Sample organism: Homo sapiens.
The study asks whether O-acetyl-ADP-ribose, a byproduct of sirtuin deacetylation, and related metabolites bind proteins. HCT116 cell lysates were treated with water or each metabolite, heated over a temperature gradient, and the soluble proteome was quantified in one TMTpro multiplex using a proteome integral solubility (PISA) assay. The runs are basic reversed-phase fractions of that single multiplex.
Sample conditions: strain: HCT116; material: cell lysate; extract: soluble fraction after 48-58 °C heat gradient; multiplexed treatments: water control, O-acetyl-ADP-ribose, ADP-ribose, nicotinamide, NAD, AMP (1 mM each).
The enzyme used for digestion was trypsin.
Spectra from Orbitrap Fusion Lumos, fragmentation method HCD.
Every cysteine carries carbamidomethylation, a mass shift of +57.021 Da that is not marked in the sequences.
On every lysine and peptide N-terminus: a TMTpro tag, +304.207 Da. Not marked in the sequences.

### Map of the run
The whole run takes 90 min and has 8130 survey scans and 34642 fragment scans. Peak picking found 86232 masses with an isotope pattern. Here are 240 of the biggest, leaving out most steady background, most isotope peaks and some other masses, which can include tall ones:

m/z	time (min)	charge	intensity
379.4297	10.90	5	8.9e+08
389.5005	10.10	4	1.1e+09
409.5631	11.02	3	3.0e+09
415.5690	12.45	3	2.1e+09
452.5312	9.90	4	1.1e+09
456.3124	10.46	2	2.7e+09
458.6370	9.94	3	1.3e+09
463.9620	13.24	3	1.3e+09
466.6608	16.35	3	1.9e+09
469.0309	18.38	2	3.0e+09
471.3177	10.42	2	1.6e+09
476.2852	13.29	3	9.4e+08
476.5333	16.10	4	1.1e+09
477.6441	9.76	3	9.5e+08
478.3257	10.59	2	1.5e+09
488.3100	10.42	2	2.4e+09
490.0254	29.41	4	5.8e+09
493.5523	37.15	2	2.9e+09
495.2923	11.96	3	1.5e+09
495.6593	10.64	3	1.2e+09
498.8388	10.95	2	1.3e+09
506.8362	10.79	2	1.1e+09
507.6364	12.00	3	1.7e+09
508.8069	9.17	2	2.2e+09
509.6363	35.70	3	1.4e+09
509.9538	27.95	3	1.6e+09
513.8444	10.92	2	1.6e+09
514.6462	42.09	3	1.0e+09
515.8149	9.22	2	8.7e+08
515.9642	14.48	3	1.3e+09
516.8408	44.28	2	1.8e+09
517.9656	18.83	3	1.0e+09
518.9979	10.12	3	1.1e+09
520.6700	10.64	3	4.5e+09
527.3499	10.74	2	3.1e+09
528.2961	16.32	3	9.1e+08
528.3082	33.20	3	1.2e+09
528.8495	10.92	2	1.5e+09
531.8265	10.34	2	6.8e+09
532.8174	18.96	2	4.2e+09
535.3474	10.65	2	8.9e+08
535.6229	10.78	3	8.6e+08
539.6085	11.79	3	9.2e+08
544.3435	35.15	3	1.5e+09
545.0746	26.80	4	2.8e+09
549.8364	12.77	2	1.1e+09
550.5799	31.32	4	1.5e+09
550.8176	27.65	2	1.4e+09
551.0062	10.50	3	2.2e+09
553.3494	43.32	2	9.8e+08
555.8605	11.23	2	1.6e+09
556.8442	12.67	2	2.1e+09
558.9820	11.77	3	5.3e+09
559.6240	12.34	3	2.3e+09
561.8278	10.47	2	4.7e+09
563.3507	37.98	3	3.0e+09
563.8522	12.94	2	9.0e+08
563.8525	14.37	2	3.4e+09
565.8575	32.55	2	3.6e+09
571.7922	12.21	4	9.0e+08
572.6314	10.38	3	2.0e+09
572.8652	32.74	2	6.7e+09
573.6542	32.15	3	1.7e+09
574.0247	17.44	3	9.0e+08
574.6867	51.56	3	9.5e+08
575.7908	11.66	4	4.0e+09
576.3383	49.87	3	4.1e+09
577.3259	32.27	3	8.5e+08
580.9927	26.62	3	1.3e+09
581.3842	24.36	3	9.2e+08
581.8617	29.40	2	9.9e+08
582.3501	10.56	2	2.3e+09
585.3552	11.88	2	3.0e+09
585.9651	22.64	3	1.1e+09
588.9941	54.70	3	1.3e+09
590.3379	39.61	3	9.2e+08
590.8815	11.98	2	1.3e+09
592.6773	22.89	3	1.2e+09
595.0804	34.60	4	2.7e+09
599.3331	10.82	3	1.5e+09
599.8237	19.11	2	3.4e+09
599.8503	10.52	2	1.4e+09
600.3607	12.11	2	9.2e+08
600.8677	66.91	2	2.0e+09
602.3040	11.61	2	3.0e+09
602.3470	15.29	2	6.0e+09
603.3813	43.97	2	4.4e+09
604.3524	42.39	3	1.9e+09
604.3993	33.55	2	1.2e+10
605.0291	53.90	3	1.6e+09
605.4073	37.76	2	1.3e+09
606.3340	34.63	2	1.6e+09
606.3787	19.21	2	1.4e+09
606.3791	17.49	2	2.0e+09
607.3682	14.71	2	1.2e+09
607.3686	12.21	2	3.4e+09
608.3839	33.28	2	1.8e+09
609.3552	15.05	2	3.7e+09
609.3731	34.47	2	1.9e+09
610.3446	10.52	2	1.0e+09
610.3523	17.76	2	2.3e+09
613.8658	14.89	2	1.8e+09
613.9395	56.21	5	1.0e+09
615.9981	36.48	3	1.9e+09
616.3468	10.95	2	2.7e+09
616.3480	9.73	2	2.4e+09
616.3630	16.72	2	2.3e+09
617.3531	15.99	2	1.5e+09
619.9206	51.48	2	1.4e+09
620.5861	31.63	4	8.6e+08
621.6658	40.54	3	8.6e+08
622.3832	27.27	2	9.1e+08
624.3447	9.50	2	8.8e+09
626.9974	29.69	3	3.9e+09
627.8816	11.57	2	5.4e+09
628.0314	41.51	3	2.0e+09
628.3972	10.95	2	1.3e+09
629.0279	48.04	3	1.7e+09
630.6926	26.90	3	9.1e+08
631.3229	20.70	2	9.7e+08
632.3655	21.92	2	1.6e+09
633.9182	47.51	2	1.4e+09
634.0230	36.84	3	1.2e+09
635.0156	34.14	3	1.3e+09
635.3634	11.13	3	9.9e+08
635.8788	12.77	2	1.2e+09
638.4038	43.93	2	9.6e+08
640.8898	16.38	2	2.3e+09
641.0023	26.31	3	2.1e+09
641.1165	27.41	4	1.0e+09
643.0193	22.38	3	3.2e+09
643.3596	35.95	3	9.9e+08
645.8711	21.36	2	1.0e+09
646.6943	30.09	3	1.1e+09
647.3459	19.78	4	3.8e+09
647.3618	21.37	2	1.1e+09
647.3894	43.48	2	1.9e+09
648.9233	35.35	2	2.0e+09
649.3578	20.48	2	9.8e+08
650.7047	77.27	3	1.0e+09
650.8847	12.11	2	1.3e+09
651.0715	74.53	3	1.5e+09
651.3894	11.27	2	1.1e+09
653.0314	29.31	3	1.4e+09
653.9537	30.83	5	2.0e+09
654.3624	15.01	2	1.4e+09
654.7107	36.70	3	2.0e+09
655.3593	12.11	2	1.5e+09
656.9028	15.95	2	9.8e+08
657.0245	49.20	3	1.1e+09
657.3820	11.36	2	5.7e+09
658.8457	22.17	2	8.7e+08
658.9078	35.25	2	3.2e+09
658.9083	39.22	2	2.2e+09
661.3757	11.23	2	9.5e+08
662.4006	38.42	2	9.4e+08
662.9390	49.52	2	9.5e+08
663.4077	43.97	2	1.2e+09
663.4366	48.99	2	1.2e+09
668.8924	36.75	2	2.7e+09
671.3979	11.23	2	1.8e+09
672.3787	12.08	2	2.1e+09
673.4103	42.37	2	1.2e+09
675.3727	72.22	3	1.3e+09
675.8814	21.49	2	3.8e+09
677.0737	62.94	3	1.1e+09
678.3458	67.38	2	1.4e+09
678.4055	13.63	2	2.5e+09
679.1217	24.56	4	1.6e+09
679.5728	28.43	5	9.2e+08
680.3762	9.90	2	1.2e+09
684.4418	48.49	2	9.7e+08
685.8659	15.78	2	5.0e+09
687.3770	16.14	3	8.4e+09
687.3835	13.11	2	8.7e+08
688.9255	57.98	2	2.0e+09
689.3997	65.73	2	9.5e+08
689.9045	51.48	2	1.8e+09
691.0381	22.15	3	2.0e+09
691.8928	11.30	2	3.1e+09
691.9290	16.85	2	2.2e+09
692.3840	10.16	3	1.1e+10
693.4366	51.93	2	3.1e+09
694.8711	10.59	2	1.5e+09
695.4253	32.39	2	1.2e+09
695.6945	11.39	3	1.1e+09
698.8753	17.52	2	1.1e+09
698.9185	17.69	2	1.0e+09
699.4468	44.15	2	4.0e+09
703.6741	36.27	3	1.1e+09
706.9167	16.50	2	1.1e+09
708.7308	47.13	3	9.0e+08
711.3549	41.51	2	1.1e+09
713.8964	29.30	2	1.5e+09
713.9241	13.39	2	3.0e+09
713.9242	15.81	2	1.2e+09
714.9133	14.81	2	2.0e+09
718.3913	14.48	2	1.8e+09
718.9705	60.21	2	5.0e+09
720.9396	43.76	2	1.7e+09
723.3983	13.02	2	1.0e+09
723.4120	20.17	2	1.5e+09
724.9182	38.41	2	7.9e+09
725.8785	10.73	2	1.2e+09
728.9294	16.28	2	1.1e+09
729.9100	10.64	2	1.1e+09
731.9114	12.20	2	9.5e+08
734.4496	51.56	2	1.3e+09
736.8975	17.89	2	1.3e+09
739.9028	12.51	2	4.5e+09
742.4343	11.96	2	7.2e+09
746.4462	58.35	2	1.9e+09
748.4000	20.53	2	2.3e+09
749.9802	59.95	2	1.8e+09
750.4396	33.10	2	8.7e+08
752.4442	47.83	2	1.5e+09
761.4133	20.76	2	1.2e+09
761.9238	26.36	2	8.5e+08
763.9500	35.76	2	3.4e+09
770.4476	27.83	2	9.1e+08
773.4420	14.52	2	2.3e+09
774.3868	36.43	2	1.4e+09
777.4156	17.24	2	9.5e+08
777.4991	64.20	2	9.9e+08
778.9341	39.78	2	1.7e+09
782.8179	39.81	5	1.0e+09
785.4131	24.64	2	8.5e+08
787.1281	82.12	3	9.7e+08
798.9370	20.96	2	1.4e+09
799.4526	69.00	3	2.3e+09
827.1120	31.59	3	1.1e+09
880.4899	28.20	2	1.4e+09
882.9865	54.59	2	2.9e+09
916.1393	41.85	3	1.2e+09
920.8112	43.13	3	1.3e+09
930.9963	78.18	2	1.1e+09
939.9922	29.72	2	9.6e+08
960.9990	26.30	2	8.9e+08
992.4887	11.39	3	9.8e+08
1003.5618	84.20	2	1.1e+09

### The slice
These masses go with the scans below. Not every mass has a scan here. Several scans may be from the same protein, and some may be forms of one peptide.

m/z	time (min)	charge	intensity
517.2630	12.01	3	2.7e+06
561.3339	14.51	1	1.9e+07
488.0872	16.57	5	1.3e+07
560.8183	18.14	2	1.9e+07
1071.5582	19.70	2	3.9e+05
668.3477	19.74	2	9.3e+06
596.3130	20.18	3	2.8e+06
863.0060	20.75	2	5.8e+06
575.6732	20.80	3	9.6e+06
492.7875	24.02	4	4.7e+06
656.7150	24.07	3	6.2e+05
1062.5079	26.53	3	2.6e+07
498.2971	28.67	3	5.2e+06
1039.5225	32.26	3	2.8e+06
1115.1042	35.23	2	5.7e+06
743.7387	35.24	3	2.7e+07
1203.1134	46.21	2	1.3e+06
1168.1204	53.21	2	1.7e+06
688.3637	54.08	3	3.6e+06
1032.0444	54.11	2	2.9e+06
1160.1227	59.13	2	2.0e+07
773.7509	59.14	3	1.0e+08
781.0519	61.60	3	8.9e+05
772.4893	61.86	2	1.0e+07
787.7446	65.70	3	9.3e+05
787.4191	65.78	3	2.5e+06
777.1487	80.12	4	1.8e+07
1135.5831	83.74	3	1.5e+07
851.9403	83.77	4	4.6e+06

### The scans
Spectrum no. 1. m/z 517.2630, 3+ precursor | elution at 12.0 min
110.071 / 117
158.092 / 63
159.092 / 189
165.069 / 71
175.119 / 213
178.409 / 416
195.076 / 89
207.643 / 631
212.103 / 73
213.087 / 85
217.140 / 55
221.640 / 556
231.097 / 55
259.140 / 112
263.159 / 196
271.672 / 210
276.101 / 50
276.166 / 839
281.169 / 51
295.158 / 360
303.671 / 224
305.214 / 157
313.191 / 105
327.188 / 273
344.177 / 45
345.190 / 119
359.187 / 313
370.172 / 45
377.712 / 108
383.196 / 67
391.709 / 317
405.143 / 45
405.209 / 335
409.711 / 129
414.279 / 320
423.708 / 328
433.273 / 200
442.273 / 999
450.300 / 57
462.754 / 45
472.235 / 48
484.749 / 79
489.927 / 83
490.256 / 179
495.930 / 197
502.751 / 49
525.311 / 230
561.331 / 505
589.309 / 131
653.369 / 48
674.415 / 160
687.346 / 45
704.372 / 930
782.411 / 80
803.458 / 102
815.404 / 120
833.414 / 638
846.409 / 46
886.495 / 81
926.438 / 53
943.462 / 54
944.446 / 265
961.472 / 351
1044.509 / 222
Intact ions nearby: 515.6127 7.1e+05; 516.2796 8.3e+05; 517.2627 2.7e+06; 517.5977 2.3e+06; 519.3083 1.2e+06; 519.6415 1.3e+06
Peptide candidates:
* HM(ox)QEWLETR (confidence 99%)
Ions assigned:
175.12 y1
276.17 y2
405.21 y3
704.37 y5
833.41 y6
961.47 y7
370.17 y8+++
442.27 b1
221.64 b1++
589.31 b2
295.16 b2++
359.19 b3++
846.41 b4
423.71 b4++
158.09 y1-NH3
259.14 y2-NH3
687.35 y5-NH3
344.18 y5-NH3++
815.40 y6-H2O
943.46 y7-H2O
944.45 y7-NH3
472.24 y7-H2O++
1044.51 y8-CH4SO
525.31 b2-CH4SO
653.37 b3-CH4SO
782.41 b4-CH4SO
414.28 a1
495.93 p-CH4SO+++
213.09 int(ET-H2O)
231.10 int(ET)
276.10 int(M(ox)Q)
405.14 int(M(ox)QE)
110.07 imm(H)
159.09 imm(W)
305.21 whole tag

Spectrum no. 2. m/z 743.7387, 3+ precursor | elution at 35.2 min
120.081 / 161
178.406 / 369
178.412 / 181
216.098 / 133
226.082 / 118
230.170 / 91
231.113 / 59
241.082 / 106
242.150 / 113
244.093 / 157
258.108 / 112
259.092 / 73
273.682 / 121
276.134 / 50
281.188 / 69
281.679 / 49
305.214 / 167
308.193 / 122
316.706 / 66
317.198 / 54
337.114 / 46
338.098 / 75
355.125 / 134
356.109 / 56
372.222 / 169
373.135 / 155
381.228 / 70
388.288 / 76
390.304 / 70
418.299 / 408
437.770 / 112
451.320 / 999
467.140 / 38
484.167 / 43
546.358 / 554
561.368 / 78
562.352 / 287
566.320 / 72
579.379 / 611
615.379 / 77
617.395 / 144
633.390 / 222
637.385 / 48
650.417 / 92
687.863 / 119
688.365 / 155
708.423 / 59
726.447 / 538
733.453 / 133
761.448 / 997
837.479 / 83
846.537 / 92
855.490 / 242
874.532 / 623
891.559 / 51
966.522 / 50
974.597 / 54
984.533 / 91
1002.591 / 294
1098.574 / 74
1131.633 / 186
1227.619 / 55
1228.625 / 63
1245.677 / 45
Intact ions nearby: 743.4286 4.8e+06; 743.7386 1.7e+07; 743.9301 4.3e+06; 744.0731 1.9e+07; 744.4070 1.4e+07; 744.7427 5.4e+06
Peptide candidates:
* LQSQLQENEEFQK (confidence 99%)
Ions assigned:
451.32 y1
579.38 y2
726.45 y3
855.49 y4
984.53 y5
1098.57 y6
1227.62 y7
418.30 b1
546.36 b2
633.39 b3
761.45 b4
874.53 b5
1002.59 b6
1131.63 b7
1245.68 b8
561.37 y2-H2O
562.35 y2-NH3
281.68 y2-NH3++
837.48 y4-H2O
966.52 y5-H2O
615.38 b3-H2O
390.30 a1
733.45 a4
846.54 a5
974.60 a6
216.10 int(QS)
226.08 int(EN-H2O)
241.08 int(EE-H2O)
242.15 int(QL)
244.09 int(EN)
258.11 int(QE)
259.09 int(EE)
276.13 int(FQ)
355.13 int(ENE-H2O)
373.14 int(ENE)
120.08 imm(F)
305.21 whole tag
1228.63 y7 isotope

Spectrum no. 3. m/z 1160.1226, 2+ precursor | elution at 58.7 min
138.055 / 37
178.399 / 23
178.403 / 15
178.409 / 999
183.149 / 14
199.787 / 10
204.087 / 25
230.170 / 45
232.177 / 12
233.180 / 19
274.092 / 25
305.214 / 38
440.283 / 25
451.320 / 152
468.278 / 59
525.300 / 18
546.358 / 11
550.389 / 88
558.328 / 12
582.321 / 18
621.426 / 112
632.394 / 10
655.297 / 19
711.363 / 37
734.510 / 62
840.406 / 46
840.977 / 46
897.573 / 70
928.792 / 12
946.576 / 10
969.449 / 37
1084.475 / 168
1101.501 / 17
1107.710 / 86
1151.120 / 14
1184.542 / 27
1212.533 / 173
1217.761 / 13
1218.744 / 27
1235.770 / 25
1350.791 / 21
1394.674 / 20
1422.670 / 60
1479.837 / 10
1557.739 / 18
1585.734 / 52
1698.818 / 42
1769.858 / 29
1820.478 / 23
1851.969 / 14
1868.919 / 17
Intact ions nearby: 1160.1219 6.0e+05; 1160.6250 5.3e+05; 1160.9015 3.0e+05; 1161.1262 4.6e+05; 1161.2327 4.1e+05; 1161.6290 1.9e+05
Peptide candidates:
* YGGEEEDQPIYLAVK (confidence 99%)
Ions assigned:
451.32 y1
550.39 y2
621.43 y3
734.51 y4
897.57 y5
1107.71 y7
1235.77 y8
1350.79 y9
1479.84 y10
1851.97 y14
468.28 b1
525.30 b2
582.32 b3
711.36 b4
840.41 b5
969.45 b6
1084.48 b7
1212.53 b8
1422.67 b10
1585.73 b11
1698.82 b12
1769.86 b13
1868.92 b14
1218.74 y8-NH3
440.28 a1
1184.54 a8
1394.67 a10
1557.74 a11
1151.12 p-H2O++
558.33 int(PIYLA)
305.21 whole tag

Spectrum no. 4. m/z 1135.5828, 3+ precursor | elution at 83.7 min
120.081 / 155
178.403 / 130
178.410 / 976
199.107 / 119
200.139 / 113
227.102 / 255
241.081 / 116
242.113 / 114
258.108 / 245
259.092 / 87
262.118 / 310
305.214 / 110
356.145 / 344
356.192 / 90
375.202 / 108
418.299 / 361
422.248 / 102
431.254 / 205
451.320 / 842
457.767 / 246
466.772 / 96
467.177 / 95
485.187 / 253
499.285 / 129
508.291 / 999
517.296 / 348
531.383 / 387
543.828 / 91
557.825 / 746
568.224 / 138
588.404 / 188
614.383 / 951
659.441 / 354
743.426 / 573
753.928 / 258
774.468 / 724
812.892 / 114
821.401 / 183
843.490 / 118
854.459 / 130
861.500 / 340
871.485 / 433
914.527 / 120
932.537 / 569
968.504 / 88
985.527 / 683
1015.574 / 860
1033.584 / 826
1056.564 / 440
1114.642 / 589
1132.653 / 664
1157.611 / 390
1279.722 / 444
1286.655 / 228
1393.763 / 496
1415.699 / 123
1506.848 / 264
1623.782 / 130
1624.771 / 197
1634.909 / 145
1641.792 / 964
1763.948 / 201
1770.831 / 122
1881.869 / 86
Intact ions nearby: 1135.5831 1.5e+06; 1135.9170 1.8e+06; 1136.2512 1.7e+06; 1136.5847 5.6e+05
Peptide candidates:
* LLGADSATVFNIQEPEEETANQEYK (confidence 99%)
Ions assigned:
451.32 y1
614.38 y2
743.43 y3
871.49 y4
985.53 y5
1056.56 y6
1157.61 y7
1286.66 y8
1415.70 y9
1641.79 y11
821.40 y11++
1770.83 y12
418.30 b1
531.38 b2
588.40 b3
659.44 b4
774.47 b5
861.50 b6
932.54 b7
1033.58 b8
1132.65 b9
1279.72 b10
1393.76 b11
1506.85 b12
1634.91 b13
1763.95 b14
854.46 y4-NH3
968.50 y5-NH3
1623.78 y11-H2O
1624.77 y11-NH3
812.89 y11-NH3++
1881.87 y13-NH3
843.49 b6-H2O
914.53 b7-H2O
1015.57 b8-H2O
1114.64 b9-H2O
199.11 int(EP-CO)
227.10 int(EP)
241.08 int(EE-H2O)
258.11 int(QE)
259.09 int(EE)
262.12 int(FN)
356.15 int(EPE)
356.19 int(NIQ)
375.20 int(FNI)
485.19 int(EPEE)
120.08 imm(F)
305.21 whole tag

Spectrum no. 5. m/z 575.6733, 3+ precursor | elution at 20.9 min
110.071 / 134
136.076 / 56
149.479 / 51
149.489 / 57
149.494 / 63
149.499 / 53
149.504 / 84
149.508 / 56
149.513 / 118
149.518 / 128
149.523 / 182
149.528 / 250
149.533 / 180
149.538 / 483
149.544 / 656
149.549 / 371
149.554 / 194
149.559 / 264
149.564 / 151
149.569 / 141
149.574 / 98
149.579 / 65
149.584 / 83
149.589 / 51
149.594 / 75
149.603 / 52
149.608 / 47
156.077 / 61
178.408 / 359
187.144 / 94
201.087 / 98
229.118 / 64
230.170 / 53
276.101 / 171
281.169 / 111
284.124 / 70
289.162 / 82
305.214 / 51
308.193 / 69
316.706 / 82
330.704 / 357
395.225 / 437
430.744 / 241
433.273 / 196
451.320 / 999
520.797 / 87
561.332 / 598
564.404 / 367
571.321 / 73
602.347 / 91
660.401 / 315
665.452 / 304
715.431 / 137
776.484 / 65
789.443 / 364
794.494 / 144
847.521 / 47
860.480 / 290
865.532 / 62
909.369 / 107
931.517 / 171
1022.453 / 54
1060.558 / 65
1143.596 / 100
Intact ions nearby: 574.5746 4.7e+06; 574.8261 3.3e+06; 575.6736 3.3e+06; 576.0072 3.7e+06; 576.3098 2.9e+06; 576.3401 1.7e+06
Peptide candidates:
* QQVEAAETIK (confidence 99%)
Ions assigned:
451.32 y1
564.40 y2
665.45 y3
794.49 y4
865.53 y5
433.27 b1
561.33 b2
660.40 b3
789.44 b4
860.48 b5
931.52 b6
1060.56 b7
776.48 y4-H2O
847.52 y5-H2O
1143.60 b8-H2O
305.21 whole tag

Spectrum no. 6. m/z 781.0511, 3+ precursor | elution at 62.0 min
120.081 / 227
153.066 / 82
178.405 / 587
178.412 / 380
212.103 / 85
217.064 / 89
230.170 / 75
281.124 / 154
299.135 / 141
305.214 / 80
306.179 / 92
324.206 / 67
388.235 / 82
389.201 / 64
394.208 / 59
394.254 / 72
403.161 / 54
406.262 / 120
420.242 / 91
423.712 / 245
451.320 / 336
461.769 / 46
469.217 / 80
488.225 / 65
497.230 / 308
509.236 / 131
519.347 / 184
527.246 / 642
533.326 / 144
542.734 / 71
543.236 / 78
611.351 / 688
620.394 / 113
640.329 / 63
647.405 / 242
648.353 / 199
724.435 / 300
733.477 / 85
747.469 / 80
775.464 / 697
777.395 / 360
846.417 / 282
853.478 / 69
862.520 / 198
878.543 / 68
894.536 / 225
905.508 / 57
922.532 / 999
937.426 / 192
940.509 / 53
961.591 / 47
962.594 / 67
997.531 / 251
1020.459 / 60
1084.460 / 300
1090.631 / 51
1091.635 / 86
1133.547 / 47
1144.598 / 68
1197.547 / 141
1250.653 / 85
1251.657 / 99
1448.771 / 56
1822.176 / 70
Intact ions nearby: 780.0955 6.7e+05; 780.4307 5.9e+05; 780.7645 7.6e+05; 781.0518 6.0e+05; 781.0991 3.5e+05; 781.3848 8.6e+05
Peptide candidates:
* DIDECM(ox)LFGSEICK (confidence 99%)
Ions assigned:
451.32 y1
611.35 y2
306.18 y2++
724.44 y3
853.48 y4
940.51 y5
997.53 y6
1144.60 y7
420.24 b1
533.33 b2
648.35 b3
777.40 b4
937.43 b5
1084.46 b6
1197.55 b7
1020.46 b6-CH4SO
1133.55 b7-CH4SO
120.08 imm(F)
305.21 whole tag

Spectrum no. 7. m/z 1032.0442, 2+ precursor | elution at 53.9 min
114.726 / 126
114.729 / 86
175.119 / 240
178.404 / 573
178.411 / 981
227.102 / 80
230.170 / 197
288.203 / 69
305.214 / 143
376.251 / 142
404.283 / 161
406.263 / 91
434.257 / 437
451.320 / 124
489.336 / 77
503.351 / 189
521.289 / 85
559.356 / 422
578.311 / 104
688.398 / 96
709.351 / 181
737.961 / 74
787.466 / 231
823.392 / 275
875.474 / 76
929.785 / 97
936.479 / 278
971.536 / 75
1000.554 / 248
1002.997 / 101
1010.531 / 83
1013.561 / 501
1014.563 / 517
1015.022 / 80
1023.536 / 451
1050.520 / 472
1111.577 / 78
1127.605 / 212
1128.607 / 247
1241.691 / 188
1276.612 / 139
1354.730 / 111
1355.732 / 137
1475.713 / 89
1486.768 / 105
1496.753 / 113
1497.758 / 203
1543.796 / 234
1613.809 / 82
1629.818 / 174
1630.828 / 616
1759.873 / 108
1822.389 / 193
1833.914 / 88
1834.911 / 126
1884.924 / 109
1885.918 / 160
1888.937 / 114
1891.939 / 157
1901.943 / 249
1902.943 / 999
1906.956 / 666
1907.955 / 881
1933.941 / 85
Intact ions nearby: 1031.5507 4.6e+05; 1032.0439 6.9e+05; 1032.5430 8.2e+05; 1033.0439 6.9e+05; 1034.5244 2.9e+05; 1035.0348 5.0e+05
Peptide candidates:
* ESGMNLNPEVEGTLIR (confidence 99%)
Ions assigned:
175.12 y1
288.20 y2
559.36 y5
688.40 y6
787.47 y7
1013.56 y9
1127.61 y10
1354.73 y12
1629.82 y15
434.26 b1
521.29 b2
578.31 b3
709.35 b4
823.39 b5
936.48 b6
1050.52 b7
1276.61 b9
406.26 a1
1023.54 p-NH3++
305.21 whole tag
1014.56 y9 isotope
1128.61 y10 isotope
1355.73 y12 isotope

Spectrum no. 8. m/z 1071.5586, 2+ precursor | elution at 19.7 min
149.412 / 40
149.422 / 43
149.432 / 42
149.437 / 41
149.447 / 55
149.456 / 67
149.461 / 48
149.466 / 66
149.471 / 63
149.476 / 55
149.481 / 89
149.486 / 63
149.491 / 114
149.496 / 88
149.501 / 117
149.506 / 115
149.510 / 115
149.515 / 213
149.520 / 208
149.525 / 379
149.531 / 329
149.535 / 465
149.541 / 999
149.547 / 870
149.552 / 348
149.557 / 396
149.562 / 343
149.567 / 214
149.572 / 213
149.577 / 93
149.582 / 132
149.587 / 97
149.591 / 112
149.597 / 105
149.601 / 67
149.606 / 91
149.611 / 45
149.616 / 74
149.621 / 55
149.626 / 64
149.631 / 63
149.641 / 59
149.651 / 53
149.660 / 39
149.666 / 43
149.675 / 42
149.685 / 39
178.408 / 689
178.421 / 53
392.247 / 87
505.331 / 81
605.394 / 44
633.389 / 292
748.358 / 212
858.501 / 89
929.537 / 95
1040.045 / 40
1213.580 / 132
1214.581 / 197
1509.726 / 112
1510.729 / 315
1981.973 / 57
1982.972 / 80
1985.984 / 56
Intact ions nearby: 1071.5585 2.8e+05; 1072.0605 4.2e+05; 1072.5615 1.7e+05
Peptide candidates:
* SLQPQAPGPVDGTASAEGR (confidence 80%)
* another sequence or form (confidence 20%)
Ions assigned:
748.36 y8
1213.58 y13
1509.73 y16
392.25 b1
505.33 b2
633.39 b3
858.50 b5
929.54 b6
605.39 a3
1214.58 y13 isotope

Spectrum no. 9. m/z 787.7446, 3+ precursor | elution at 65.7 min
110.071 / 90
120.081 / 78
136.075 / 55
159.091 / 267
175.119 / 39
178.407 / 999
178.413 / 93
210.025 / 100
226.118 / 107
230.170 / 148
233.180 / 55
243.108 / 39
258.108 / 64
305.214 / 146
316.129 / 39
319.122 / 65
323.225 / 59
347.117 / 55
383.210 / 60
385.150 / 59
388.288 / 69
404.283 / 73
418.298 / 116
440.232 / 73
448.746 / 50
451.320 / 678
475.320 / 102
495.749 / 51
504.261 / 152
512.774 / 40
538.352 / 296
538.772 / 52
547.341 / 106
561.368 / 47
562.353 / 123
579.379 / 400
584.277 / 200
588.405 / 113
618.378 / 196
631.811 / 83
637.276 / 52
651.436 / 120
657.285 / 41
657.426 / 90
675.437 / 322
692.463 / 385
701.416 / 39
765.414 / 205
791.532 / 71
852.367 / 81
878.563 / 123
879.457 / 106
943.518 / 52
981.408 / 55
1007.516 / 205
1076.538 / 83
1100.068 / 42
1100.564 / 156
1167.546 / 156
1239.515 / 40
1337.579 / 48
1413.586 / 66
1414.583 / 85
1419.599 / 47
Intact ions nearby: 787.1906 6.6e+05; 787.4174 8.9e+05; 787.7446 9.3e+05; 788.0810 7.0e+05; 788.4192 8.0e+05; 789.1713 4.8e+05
Peptide candidates:
* LEAM(ox)NQCWESVLQK picked at isotope +1 (confidence 99%)
Ions assigned:
451.32 y1
579.38 y2
692.46 y3
791.53 y4
878.56 y5
418.30 b1
547.34 b2
618.38 b3
765.41 b4
879.46 b5
1007.52 b6
1167.55 b7
561.37 y2-H2O
562.35 y2-NH3
675.44 y3-NH3
701.42 b4-CH4SO
943.52 b6-CH4SO
243.11 int(NQ)
316.13 int(WE)
319.12 int(CW-CO)
347.12 int(CW)
159.09 imm(W)
305.21 whole tag

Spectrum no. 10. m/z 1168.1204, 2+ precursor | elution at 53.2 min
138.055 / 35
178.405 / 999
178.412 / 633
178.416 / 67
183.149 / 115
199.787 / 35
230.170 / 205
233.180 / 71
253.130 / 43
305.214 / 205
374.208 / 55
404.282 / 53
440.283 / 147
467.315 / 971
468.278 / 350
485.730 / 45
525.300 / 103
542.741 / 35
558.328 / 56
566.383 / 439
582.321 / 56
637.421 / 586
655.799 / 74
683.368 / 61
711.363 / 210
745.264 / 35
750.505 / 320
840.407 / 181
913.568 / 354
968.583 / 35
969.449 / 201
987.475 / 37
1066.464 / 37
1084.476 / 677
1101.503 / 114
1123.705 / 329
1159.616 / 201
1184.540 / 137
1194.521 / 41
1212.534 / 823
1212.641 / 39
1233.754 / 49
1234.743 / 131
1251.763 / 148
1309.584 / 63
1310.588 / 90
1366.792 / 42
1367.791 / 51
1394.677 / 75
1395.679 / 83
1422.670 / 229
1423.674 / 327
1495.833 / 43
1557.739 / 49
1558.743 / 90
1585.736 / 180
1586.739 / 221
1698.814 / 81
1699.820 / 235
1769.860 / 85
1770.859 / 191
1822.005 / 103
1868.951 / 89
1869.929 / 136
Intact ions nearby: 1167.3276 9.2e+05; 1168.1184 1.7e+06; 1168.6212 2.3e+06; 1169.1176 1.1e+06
Peptide candidates: no peptide assigned

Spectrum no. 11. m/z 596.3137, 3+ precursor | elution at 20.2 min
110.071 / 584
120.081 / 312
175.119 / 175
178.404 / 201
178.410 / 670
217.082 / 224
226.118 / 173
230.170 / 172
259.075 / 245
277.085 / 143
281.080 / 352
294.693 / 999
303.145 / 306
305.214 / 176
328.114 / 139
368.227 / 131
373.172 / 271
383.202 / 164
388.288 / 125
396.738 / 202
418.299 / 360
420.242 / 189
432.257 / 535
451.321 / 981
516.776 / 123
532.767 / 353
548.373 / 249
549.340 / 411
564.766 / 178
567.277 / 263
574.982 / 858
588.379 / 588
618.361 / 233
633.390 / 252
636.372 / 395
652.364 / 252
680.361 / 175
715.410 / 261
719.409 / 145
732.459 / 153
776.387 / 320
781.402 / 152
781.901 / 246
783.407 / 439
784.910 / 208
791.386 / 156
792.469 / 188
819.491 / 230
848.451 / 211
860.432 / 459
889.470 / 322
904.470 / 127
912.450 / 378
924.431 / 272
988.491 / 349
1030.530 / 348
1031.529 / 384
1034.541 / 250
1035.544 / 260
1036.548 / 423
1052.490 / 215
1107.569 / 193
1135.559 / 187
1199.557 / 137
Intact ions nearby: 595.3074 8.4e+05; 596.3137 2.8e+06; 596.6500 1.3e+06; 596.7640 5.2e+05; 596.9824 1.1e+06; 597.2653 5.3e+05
Peptide candidates:
* DM(ox)IEDAGFHK (confidence 99%)
Ions assigned:
451.32 y1
588.38 y2
294.69 y2++
368.23 y3++
792.47 y4
396.74 y4++
432.26 y5++
1107.57 y7
420.24 b1
567.28 b2
680.36 b3
924.43 b5
1052.49 b7
1199.56 b8
791.39 b4-H2O
860.43 b5-CH4SO
988.49 b7-CH4SO
1135.56 b8-CH4SO
652.36 a3
574.98 p-CH4SO+++
110.07 imm(H)
120.08 imm(F)
305.21 whole tag

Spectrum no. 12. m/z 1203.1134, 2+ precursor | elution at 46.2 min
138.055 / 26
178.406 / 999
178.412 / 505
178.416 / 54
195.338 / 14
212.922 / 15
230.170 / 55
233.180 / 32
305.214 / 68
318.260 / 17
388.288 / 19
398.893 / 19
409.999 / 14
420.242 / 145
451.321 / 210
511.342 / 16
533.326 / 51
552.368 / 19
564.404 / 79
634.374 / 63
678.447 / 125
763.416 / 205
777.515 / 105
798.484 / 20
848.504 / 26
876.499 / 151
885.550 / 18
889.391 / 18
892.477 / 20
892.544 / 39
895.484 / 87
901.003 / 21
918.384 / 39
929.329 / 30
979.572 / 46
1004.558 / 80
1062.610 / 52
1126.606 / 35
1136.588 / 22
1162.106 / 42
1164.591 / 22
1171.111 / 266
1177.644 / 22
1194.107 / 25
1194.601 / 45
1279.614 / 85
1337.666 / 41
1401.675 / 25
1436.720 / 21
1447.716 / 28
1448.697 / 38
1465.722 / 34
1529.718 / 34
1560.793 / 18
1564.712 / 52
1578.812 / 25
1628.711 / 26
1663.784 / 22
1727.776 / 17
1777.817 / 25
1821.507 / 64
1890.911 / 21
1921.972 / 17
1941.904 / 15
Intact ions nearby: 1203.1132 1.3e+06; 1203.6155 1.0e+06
Peptide candidates:
* DLTEIQCDM(ox)SDVNLK (confidence 99%)
Ions assigned:
451.32 y1
564.40 y2
678.45 y3
777.52 y4
892.54 y5
979.57 y6
1126.61 y7
1401.68 y9
1529.72 y10
420.24 b1
533.33 b2
634.37 b3
763.42 b4
876.50 b5
1004.56 b6
1164.59 b7
1279.61 b8
1628.71 b11
1727.78 b12
1062.61 y7-CH4SO
1177.64 y8-CH4SO
1337.67 y9-CH4SO
1465.72 y10-CH4SO
1578.81 y11-CH4SO
1564.71 b11-CH4SO
1663.78 b12-CH4SO
1777.82 b13-CH4SO
1890.91 b14-CH4SO
848.50 a5
1136.59 a7
1171.11 p-CH4SO++
1194.11 p-H2O++
1194.60 p-NH3++
305.21 whole tag

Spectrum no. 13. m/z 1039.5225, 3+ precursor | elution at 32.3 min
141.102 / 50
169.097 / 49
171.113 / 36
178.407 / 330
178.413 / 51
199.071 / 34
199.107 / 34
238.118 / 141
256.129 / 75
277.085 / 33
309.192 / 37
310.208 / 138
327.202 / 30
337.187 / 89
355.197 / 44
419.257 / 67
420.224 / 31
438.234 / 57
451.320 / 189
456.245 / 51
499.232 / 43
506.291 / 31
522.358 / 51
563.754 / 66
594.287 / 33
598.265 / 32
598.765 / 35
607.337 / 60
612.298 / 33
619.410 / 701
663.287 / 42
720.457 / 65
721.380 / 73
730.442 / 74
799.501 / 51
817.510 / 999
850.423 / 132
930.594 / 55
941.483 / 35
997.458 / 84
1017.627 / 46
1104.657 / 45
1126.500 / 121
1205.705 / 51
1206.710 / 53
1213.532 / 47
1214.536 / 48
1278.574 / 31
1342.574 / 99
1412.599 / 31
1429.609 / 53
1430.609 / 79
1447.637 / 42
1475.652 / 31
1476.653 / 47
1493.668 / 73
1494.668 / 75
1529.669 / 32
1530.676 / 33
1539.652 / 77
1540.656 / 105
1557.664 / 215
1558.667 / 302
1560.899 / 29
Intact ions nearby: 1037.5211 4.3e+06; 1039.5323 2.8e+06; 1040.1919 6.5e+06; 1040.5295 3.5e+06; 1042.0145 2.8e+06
Peptide candidates:
* NSTNEM(ox)ESESQPASVTSSLPTPAK (confidence 99%)
Ions assigned:
451.32 y1
522.36 y2
619.41 y3
310.21 y3++
720.46 y4
817.51 y5
930.59 y6
1017.63 y7
1104.66 y8
1205.71 y9
419.26 b1
506.29 b2
607.34 b3
721.38 b4
850.42 b5
997.46 b6
1126.50 b7
1213.53 b8
1342.57 b9
1429.61 b10
1557.66 b11
799.50 y5-H2O
1278.57 b9-CH4SO
1493.67 b11-CH4SO
1539.65 b11-H2O
1529.67 a11
141.10 int(PA-CO)
169.10 int(PA)
171.11 int(PT-CO)
199.11 int(PT)
238.12 int(PAS-H2O)
256.13 int(PAS)
277.09 int(EM(ox))
355.20 int(PASV)
456.25 int(PASVT)
1206.71 y9 isotope
1214.54 b8 isotope
1430.61 b10 isotope
1494.67 b11-CH4SO isotope
1530.68 a11 isotope
1540.66 b11-H2O isotope
1558.67 b11 isotope

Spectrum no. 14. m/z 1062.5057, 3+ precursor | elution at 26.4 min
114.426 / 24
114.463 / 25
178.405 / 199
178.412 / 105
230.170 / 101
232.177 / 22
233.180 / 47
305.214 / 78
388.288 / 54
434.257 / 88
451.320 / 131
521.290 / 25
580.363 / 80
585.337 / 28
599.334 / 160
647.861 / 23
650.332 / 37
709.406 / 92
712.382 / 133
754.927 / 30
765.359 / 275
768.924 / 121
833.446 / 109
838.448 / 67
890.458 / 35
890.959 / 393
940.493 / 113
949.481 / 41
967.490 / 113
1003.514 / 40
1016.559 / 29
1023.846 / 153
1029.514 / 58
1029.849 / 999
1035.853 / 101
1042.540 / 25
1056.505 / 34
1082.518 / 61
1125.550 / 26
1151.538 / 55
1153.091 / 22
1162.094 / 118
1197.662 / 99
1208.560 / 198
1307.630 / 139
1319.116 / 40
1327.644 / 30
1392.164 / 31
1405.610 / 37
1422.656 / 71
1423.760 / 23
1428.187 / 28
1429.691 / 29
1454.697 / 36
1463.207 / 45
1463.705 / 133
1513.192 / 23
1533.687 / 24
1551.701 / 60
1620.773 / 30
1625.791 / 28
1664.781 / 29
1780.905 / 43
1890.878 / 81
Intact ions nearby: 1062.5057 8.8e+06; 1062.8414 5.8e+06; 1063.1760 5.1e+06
Peptide candidates: no reliable match

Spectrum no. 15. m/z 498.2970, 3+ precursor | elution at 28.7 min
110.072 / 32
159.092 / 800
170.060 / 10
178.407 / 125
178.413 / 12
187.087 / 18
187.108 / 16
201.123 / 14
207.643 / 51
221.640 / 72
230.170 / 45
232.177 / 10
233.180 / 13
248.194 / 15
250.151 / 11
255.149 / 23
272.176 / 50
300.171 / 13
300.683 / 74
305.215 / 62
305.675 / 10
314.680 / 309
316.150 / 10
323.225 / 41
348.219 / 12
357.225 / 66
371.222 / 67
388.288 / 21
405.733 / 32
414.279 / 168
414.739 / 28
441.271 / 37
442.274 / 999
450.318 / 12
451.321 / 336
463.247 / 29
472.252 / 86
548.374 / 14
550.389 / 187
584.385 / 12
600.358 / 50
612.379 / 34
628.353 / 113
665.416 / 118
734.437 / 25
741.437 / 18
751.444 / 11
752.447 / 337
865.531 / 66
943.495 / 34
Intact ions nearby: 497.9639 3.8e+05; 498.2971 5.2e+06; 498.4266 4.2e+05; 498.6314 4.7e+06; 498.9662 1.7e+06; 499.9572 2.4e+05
Peptide candidates:
* HWLSDVK (confidence 99%)
Ions assigned:
451.32 y1
550.39 y2
665.42 y3
752.45 y4
865.53 y5
442.27 b1
221.64 b1++
628.35 b2
314.68 b2++
741.44 b3
371.22 b3++
414.74 b4++
943.50 b5
472.25 b5++
734.44 y4-H2O
305.68 b2-H2O++
405.73 b4-H2O++
463.25 b5-H2O++
414.28 a1
600.36 a2
201.12 int(LS)
272.18 int(WL-CO)
300.17 int(WL)
316.15 int(LSD)
110.07 imm(H)
159.09 imm(W)
305.22 whole tag

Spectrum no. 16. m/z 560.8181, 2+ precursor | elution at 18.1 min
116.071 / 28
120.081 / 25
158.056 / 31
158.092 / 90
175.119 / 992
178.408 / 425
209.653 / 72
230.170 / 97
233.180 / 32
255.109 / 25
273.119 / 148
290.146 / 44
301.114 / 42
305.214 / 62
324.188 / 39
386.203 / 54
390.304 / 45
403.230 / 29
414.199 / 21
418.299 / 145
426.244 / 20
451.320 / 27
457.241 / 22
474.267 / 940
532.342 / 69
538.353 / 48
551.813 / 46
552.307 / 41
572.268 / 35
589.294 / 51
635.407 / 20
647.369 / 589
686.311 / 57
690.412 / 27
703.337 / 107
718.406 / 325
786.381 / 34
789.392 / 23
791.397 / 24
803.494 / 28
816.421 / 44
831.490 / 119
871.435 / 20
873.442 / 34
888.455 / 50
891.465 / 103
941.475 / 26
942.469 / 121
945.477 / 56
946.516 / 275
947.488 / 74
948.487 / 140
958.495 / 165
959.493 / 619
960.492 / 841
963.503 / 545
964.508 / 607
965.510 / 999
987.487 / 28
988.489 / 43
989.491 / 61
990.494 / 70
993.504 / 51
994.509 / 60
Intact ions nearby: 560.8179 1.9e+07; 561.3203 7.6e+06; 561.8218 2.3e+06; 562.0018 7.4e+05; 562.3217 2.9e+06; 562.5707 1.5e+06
Peptide candidates:
* LNDALDR (confidence 99%)
Ions assigned:
175.12 y1
290.15 y2
403.23 y3
474.27 y4
589.29 y5
703.34 y6
418.30 b1
532.34 b2
647.37 b3
718.41 b4
831.49 b5
946.52 b6
158.09 y1-NH3
273.12 y2-NH3
386.20 y3-NH3
457.24 y4-NH3
572.27 y5-NH3
686.31 y6-NH3
390.30 a1
690.41 a4
803.49 a5
551.81 p-H2O++
552.31 p-NH3++
301.11 int(NDA)
414.20 int(NDAL)
305.21 whole tag

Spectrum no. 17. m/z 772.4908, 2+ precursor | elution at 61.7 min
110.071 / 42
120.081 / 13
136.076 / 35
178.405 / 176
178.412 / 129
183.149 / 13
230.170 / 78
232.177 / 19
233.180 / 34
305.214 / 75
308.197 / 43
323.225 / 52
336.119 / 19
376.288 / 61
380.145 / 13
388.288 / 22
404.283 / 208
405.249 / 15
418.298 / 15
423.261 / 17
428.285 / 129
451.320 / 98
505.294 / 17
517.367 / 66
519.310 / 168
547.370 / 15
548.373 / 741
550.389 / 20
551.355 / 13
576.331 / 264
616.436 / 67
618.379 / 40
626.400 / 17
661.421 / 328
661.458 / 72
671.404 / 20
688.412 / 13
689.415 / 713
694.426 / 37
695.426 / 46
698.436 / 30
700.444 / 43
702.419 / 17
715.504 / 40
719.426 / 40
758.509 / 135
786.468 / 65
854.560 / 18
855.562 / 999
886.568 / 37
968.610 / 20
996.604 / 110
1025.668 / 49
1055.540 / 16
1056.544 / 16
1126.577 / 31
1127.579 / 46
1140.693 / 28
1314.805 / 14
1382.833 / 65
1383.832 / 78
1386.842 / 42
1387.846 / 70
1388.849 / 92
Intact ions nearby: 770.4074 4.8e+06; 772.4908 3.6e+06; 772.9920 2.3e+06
Peptide candidates:
* VDGLPPLPK (confidence 99%)
Ions assigned:
451.32 y1
548.37 y2
661.46 y3
758.51 y4
855.56 y5
428.29 y5++
1025.67 y7
1140.69 y8
404.28 b1
519.31 b2
576.33 b3
689.42 b4
786.47 b5
996.60 b7
671.40 b4-H2O
376.29 a1
661.42 a4
968.61 a7
308.20 int(LPP)
405.25 int(PPLP)
305.21 whole tag

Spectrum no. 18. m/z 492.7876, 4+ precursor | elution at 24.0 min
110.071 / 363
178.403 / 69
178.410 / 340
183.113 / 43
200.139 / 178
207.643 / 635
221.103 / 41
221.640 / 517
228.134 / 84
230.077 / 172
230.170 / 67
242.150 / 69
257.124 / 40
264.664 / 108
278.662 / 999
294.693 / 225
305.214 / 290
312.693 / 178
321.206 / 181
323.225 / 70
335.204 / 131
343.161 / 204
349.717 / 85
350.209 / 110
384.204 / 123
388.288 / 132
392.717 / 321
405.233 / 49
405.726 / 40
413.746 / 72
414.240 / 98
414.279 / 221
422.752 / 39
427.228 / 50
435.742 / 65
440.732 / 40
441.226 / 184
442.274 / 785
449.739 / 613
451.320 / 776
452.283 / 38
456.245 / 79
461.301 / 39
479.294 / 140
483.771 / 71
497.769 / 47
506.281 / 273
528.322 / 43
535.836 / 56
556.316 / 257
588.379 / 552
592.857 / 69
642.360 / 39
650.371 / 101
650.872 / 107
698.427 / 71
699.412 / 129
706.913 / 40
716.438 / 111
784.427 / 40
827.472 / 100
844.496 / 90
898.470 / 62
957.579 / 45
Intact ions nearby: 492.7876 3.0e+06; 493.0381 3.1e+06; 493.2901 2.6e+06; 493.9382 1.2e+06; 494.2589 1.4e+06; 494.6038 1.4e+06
Peptide candidates:
* HNLDNLLQQHK (confidence 99%)
Ions assigned:
451.32 y1
588.38 y2
294.69 y2++
716.44 y3
844.50 y4
422.75 y4++
957.58 y5
479.29 y5++
535.84 y6++
592.86 y7++
650.37 y8++
706.91 y9++
442.27 b1
221.64 b1++
556.32 b2
278.66 b2++
335.20 b3++
784.43 b4
392.72 b4++
898.47 b5
449.74 b5++
506.28 b6++
698.43 y3-H2O
699.41 y3-NH3
350.21 y3-NH3++
827.47 y4-NH3
414.24 y4-NH3++
384.20 b4-NH3++
440.73 b5-H2O++
441.23 b5-NH3++
497.77 b6-NH3++
414.28 a1
528.32 a2
200.14 int(NL-CO)
228.13 int(NL)
230.08 int(DN)
242.15 int(LQ)
257.12 int(QQ)
343.16 int(NLD)
456.25 int(LDNL)
110.07 imm(H)
305.21 whole tag
650.87 y8++ isotope

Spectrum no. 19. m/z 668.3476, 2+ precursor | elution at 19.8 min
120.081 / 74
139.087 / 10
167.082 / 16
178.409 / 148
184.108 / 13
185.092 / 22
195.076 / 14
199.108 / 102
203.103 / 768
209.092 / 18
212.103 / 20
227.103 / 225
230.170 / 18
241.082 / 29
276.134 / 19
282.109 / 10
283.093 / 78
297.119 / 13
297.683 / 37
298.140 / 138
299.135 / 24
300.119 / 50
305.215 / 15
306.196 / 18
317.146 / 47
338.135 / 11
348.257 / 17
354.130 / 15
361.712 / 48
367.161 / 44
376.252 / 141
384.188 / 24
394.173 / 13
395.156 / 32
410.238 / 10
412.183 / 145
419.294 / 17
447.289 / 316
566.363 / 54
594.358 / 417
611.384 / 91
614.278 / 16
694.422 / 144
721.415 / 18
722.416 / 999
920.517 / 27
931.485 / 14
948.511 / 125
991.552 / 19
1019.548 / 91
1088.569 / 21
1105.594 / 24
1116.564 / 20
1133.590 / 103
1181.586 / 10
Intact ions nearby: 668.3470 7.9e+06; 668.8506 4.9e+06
Peptide candidates:
* AAFQPEANPS (confidence 99%)
Ions assigned:
203.10 y2
317.15 y3
614.28 y6
376.25 b1
447.29 b2
594.36 b3
722.42 b4
948.51 b6
1019.55 b7
1133.59 b8
185.09 y2-H2O
299.14 y3-H2O
300.12 y3-NH3
931.49 b6-NH3
1116.56 b8-NH3
348.26 a1
419.29 a2
566.36 a3
694.42 a4
920.52 a6
991.55 a7
1105.59 a8
184.11 int(NP-CO)
199.11 int(PE-CO)
209.09 int(PE-H2O)
212.10 int(NP)
227.10 int(PE)
276.13 int(FQ)
298.14 int(PEA)
412.18 int(PEAN)
120.08 imm(F)
305.22 whole tag

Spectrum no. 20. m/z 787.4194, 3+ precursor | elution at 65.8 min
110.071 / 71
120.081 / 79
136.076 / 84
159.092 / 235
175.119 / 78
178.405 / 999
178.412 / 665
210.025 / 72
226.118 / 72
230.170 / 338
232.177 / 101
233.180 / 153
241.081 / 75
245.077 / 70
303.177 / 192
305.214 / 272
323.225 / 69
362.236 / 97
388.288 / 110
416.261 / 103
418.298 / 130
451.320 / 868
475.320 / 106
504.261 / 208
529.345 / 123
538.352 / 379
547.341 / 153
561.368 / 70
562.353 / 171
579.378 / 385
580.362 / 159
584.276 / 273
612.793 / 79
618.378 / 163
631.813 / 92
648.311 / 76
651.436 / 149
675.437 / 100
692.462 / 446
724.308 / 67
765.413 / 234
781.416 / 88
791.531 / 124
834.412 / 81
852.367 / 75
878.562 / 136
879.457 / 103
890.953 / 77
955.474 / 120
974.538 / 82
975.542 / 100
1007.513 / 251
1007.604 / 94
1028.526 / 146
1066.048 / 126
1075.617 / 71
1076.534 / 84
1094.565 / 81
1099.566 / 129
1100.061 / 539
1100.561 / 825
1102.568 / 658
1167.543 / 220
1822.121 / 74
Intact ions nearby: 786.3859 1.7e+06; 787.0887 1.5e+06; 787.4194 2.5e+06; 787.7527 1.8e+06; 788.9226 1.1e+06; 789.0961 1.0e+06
Peptide candidates:
* LEAM(ox)NQCWESVLQK (confidence 90%)
Ions assigned:
451.32 y1
579.38 y2
692.46 y3
791.53 y4
878.56 y5
1007.60 y6
648.31 y13+++
418.30 b1
547.34 b2
618.38 b3
765.41 b4
879.46 b5
1007.51 b6
1167.54 b7
561.37 y2-H2O
562.35 y2-NH3
675.44 y3-NH3
781.42 p-H2O+++
159.09 imm(W)
305.21 whole tag

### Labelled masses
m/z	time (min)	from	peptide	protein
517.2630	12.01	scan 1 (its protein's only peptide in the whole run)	HM(ox)QEWLETR	ACYP1 (rests on one peptide)
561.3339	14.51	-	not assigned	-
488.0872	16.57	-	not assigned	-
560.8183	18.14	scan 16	LNDALDR	MACF1 (or a close relative)
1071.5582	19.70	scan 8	SLQPQAPGPVDGTASAEGR (uncertain)	NHSL1, if the peptide is right
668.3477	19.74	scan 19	AAFQPEANPS	PALLD
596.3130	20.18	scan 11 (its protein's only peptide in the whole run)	DM(ox)IEDAGFHK	COQ5 (rests on one peptide)
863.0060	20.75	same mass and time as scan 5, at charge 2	QQVEAAETIK	MACF1
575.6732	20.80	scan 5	QQVEAAETIK	MACF1
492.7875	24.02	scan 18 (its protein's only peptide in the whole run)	HNLDNLLQQHK	NCOR1 (rests on one peptide)
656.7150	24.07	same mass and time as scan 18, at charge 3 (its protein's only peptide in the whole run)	HNLDNLLQQHK	NCOR1 (rests on one peptide)
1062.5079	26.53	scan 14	not assigned	-
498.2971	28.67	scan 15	HWLSDVK	MACF1
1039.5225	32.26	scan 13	NSTNEM(ox)ESESQPASVTSSLPTPAK	NHSL1
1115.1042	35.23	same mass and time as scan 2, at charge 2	LQSQLQENEEFQK	MACF1
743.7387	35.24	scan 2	LQSQLQENEEFQK	MACF1
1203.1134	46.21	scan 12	DLTEIQCDM(ox)SDVNLK	MACF1
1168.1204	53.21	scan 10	not assigned	-
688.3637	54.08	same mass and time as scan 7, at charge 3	ESGMNLNPEVEGTLIR	MRRF
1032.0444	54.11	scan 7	ESGMNLNPEVEGTLIR	MRRF
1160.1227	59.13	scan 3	YGGEEEDQPIYLAVK	NENF
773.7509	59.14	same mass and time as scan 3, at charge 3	YGGEEEDQPIYLAVK	NENF
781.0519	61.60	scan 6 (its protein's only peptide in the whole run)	DIDECM(ox)LFGSEICK	LTBP3 (rests on one peptide)
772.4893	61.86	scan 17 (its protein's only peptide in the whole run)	VDGLPPLPK	FAM89A (rests on one peptide)
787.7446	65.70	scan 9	LEAM(ox)NQCWESVLQK picked at isotope +1	MACF1
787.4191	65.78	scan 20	LEAM(ox)NQCWESVLQK	MACF1
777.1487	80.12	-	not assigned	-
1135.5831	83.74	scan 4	LLGADSATVFNIQEPEEETANQEYK	PALLD
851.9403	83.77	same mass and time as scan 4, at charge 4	LLGADSATVFNIQEPEEETANQEYK	PALLD

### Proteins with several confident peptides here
- Scans 2, 5, 9, 12, 15, 16 and 20: 6 peptides of Microtubule-actin cross-linking factor 1, isoforms 1/2/3/4/5 (MACF1, Q9UPN3). These scans cover residues 1202-1208, 4431-4445, 4834-4846, 6042-6051, 6306-6319 and 7010-7016 of its 7388 residues. 1 of the peptides could also come from a close relative.
- Scans 4 and 19: 2 peptides of Palladin (PALLD, Q8WX93). These scans cover residues 936-960 and 1360-1369 of its 1383 residues.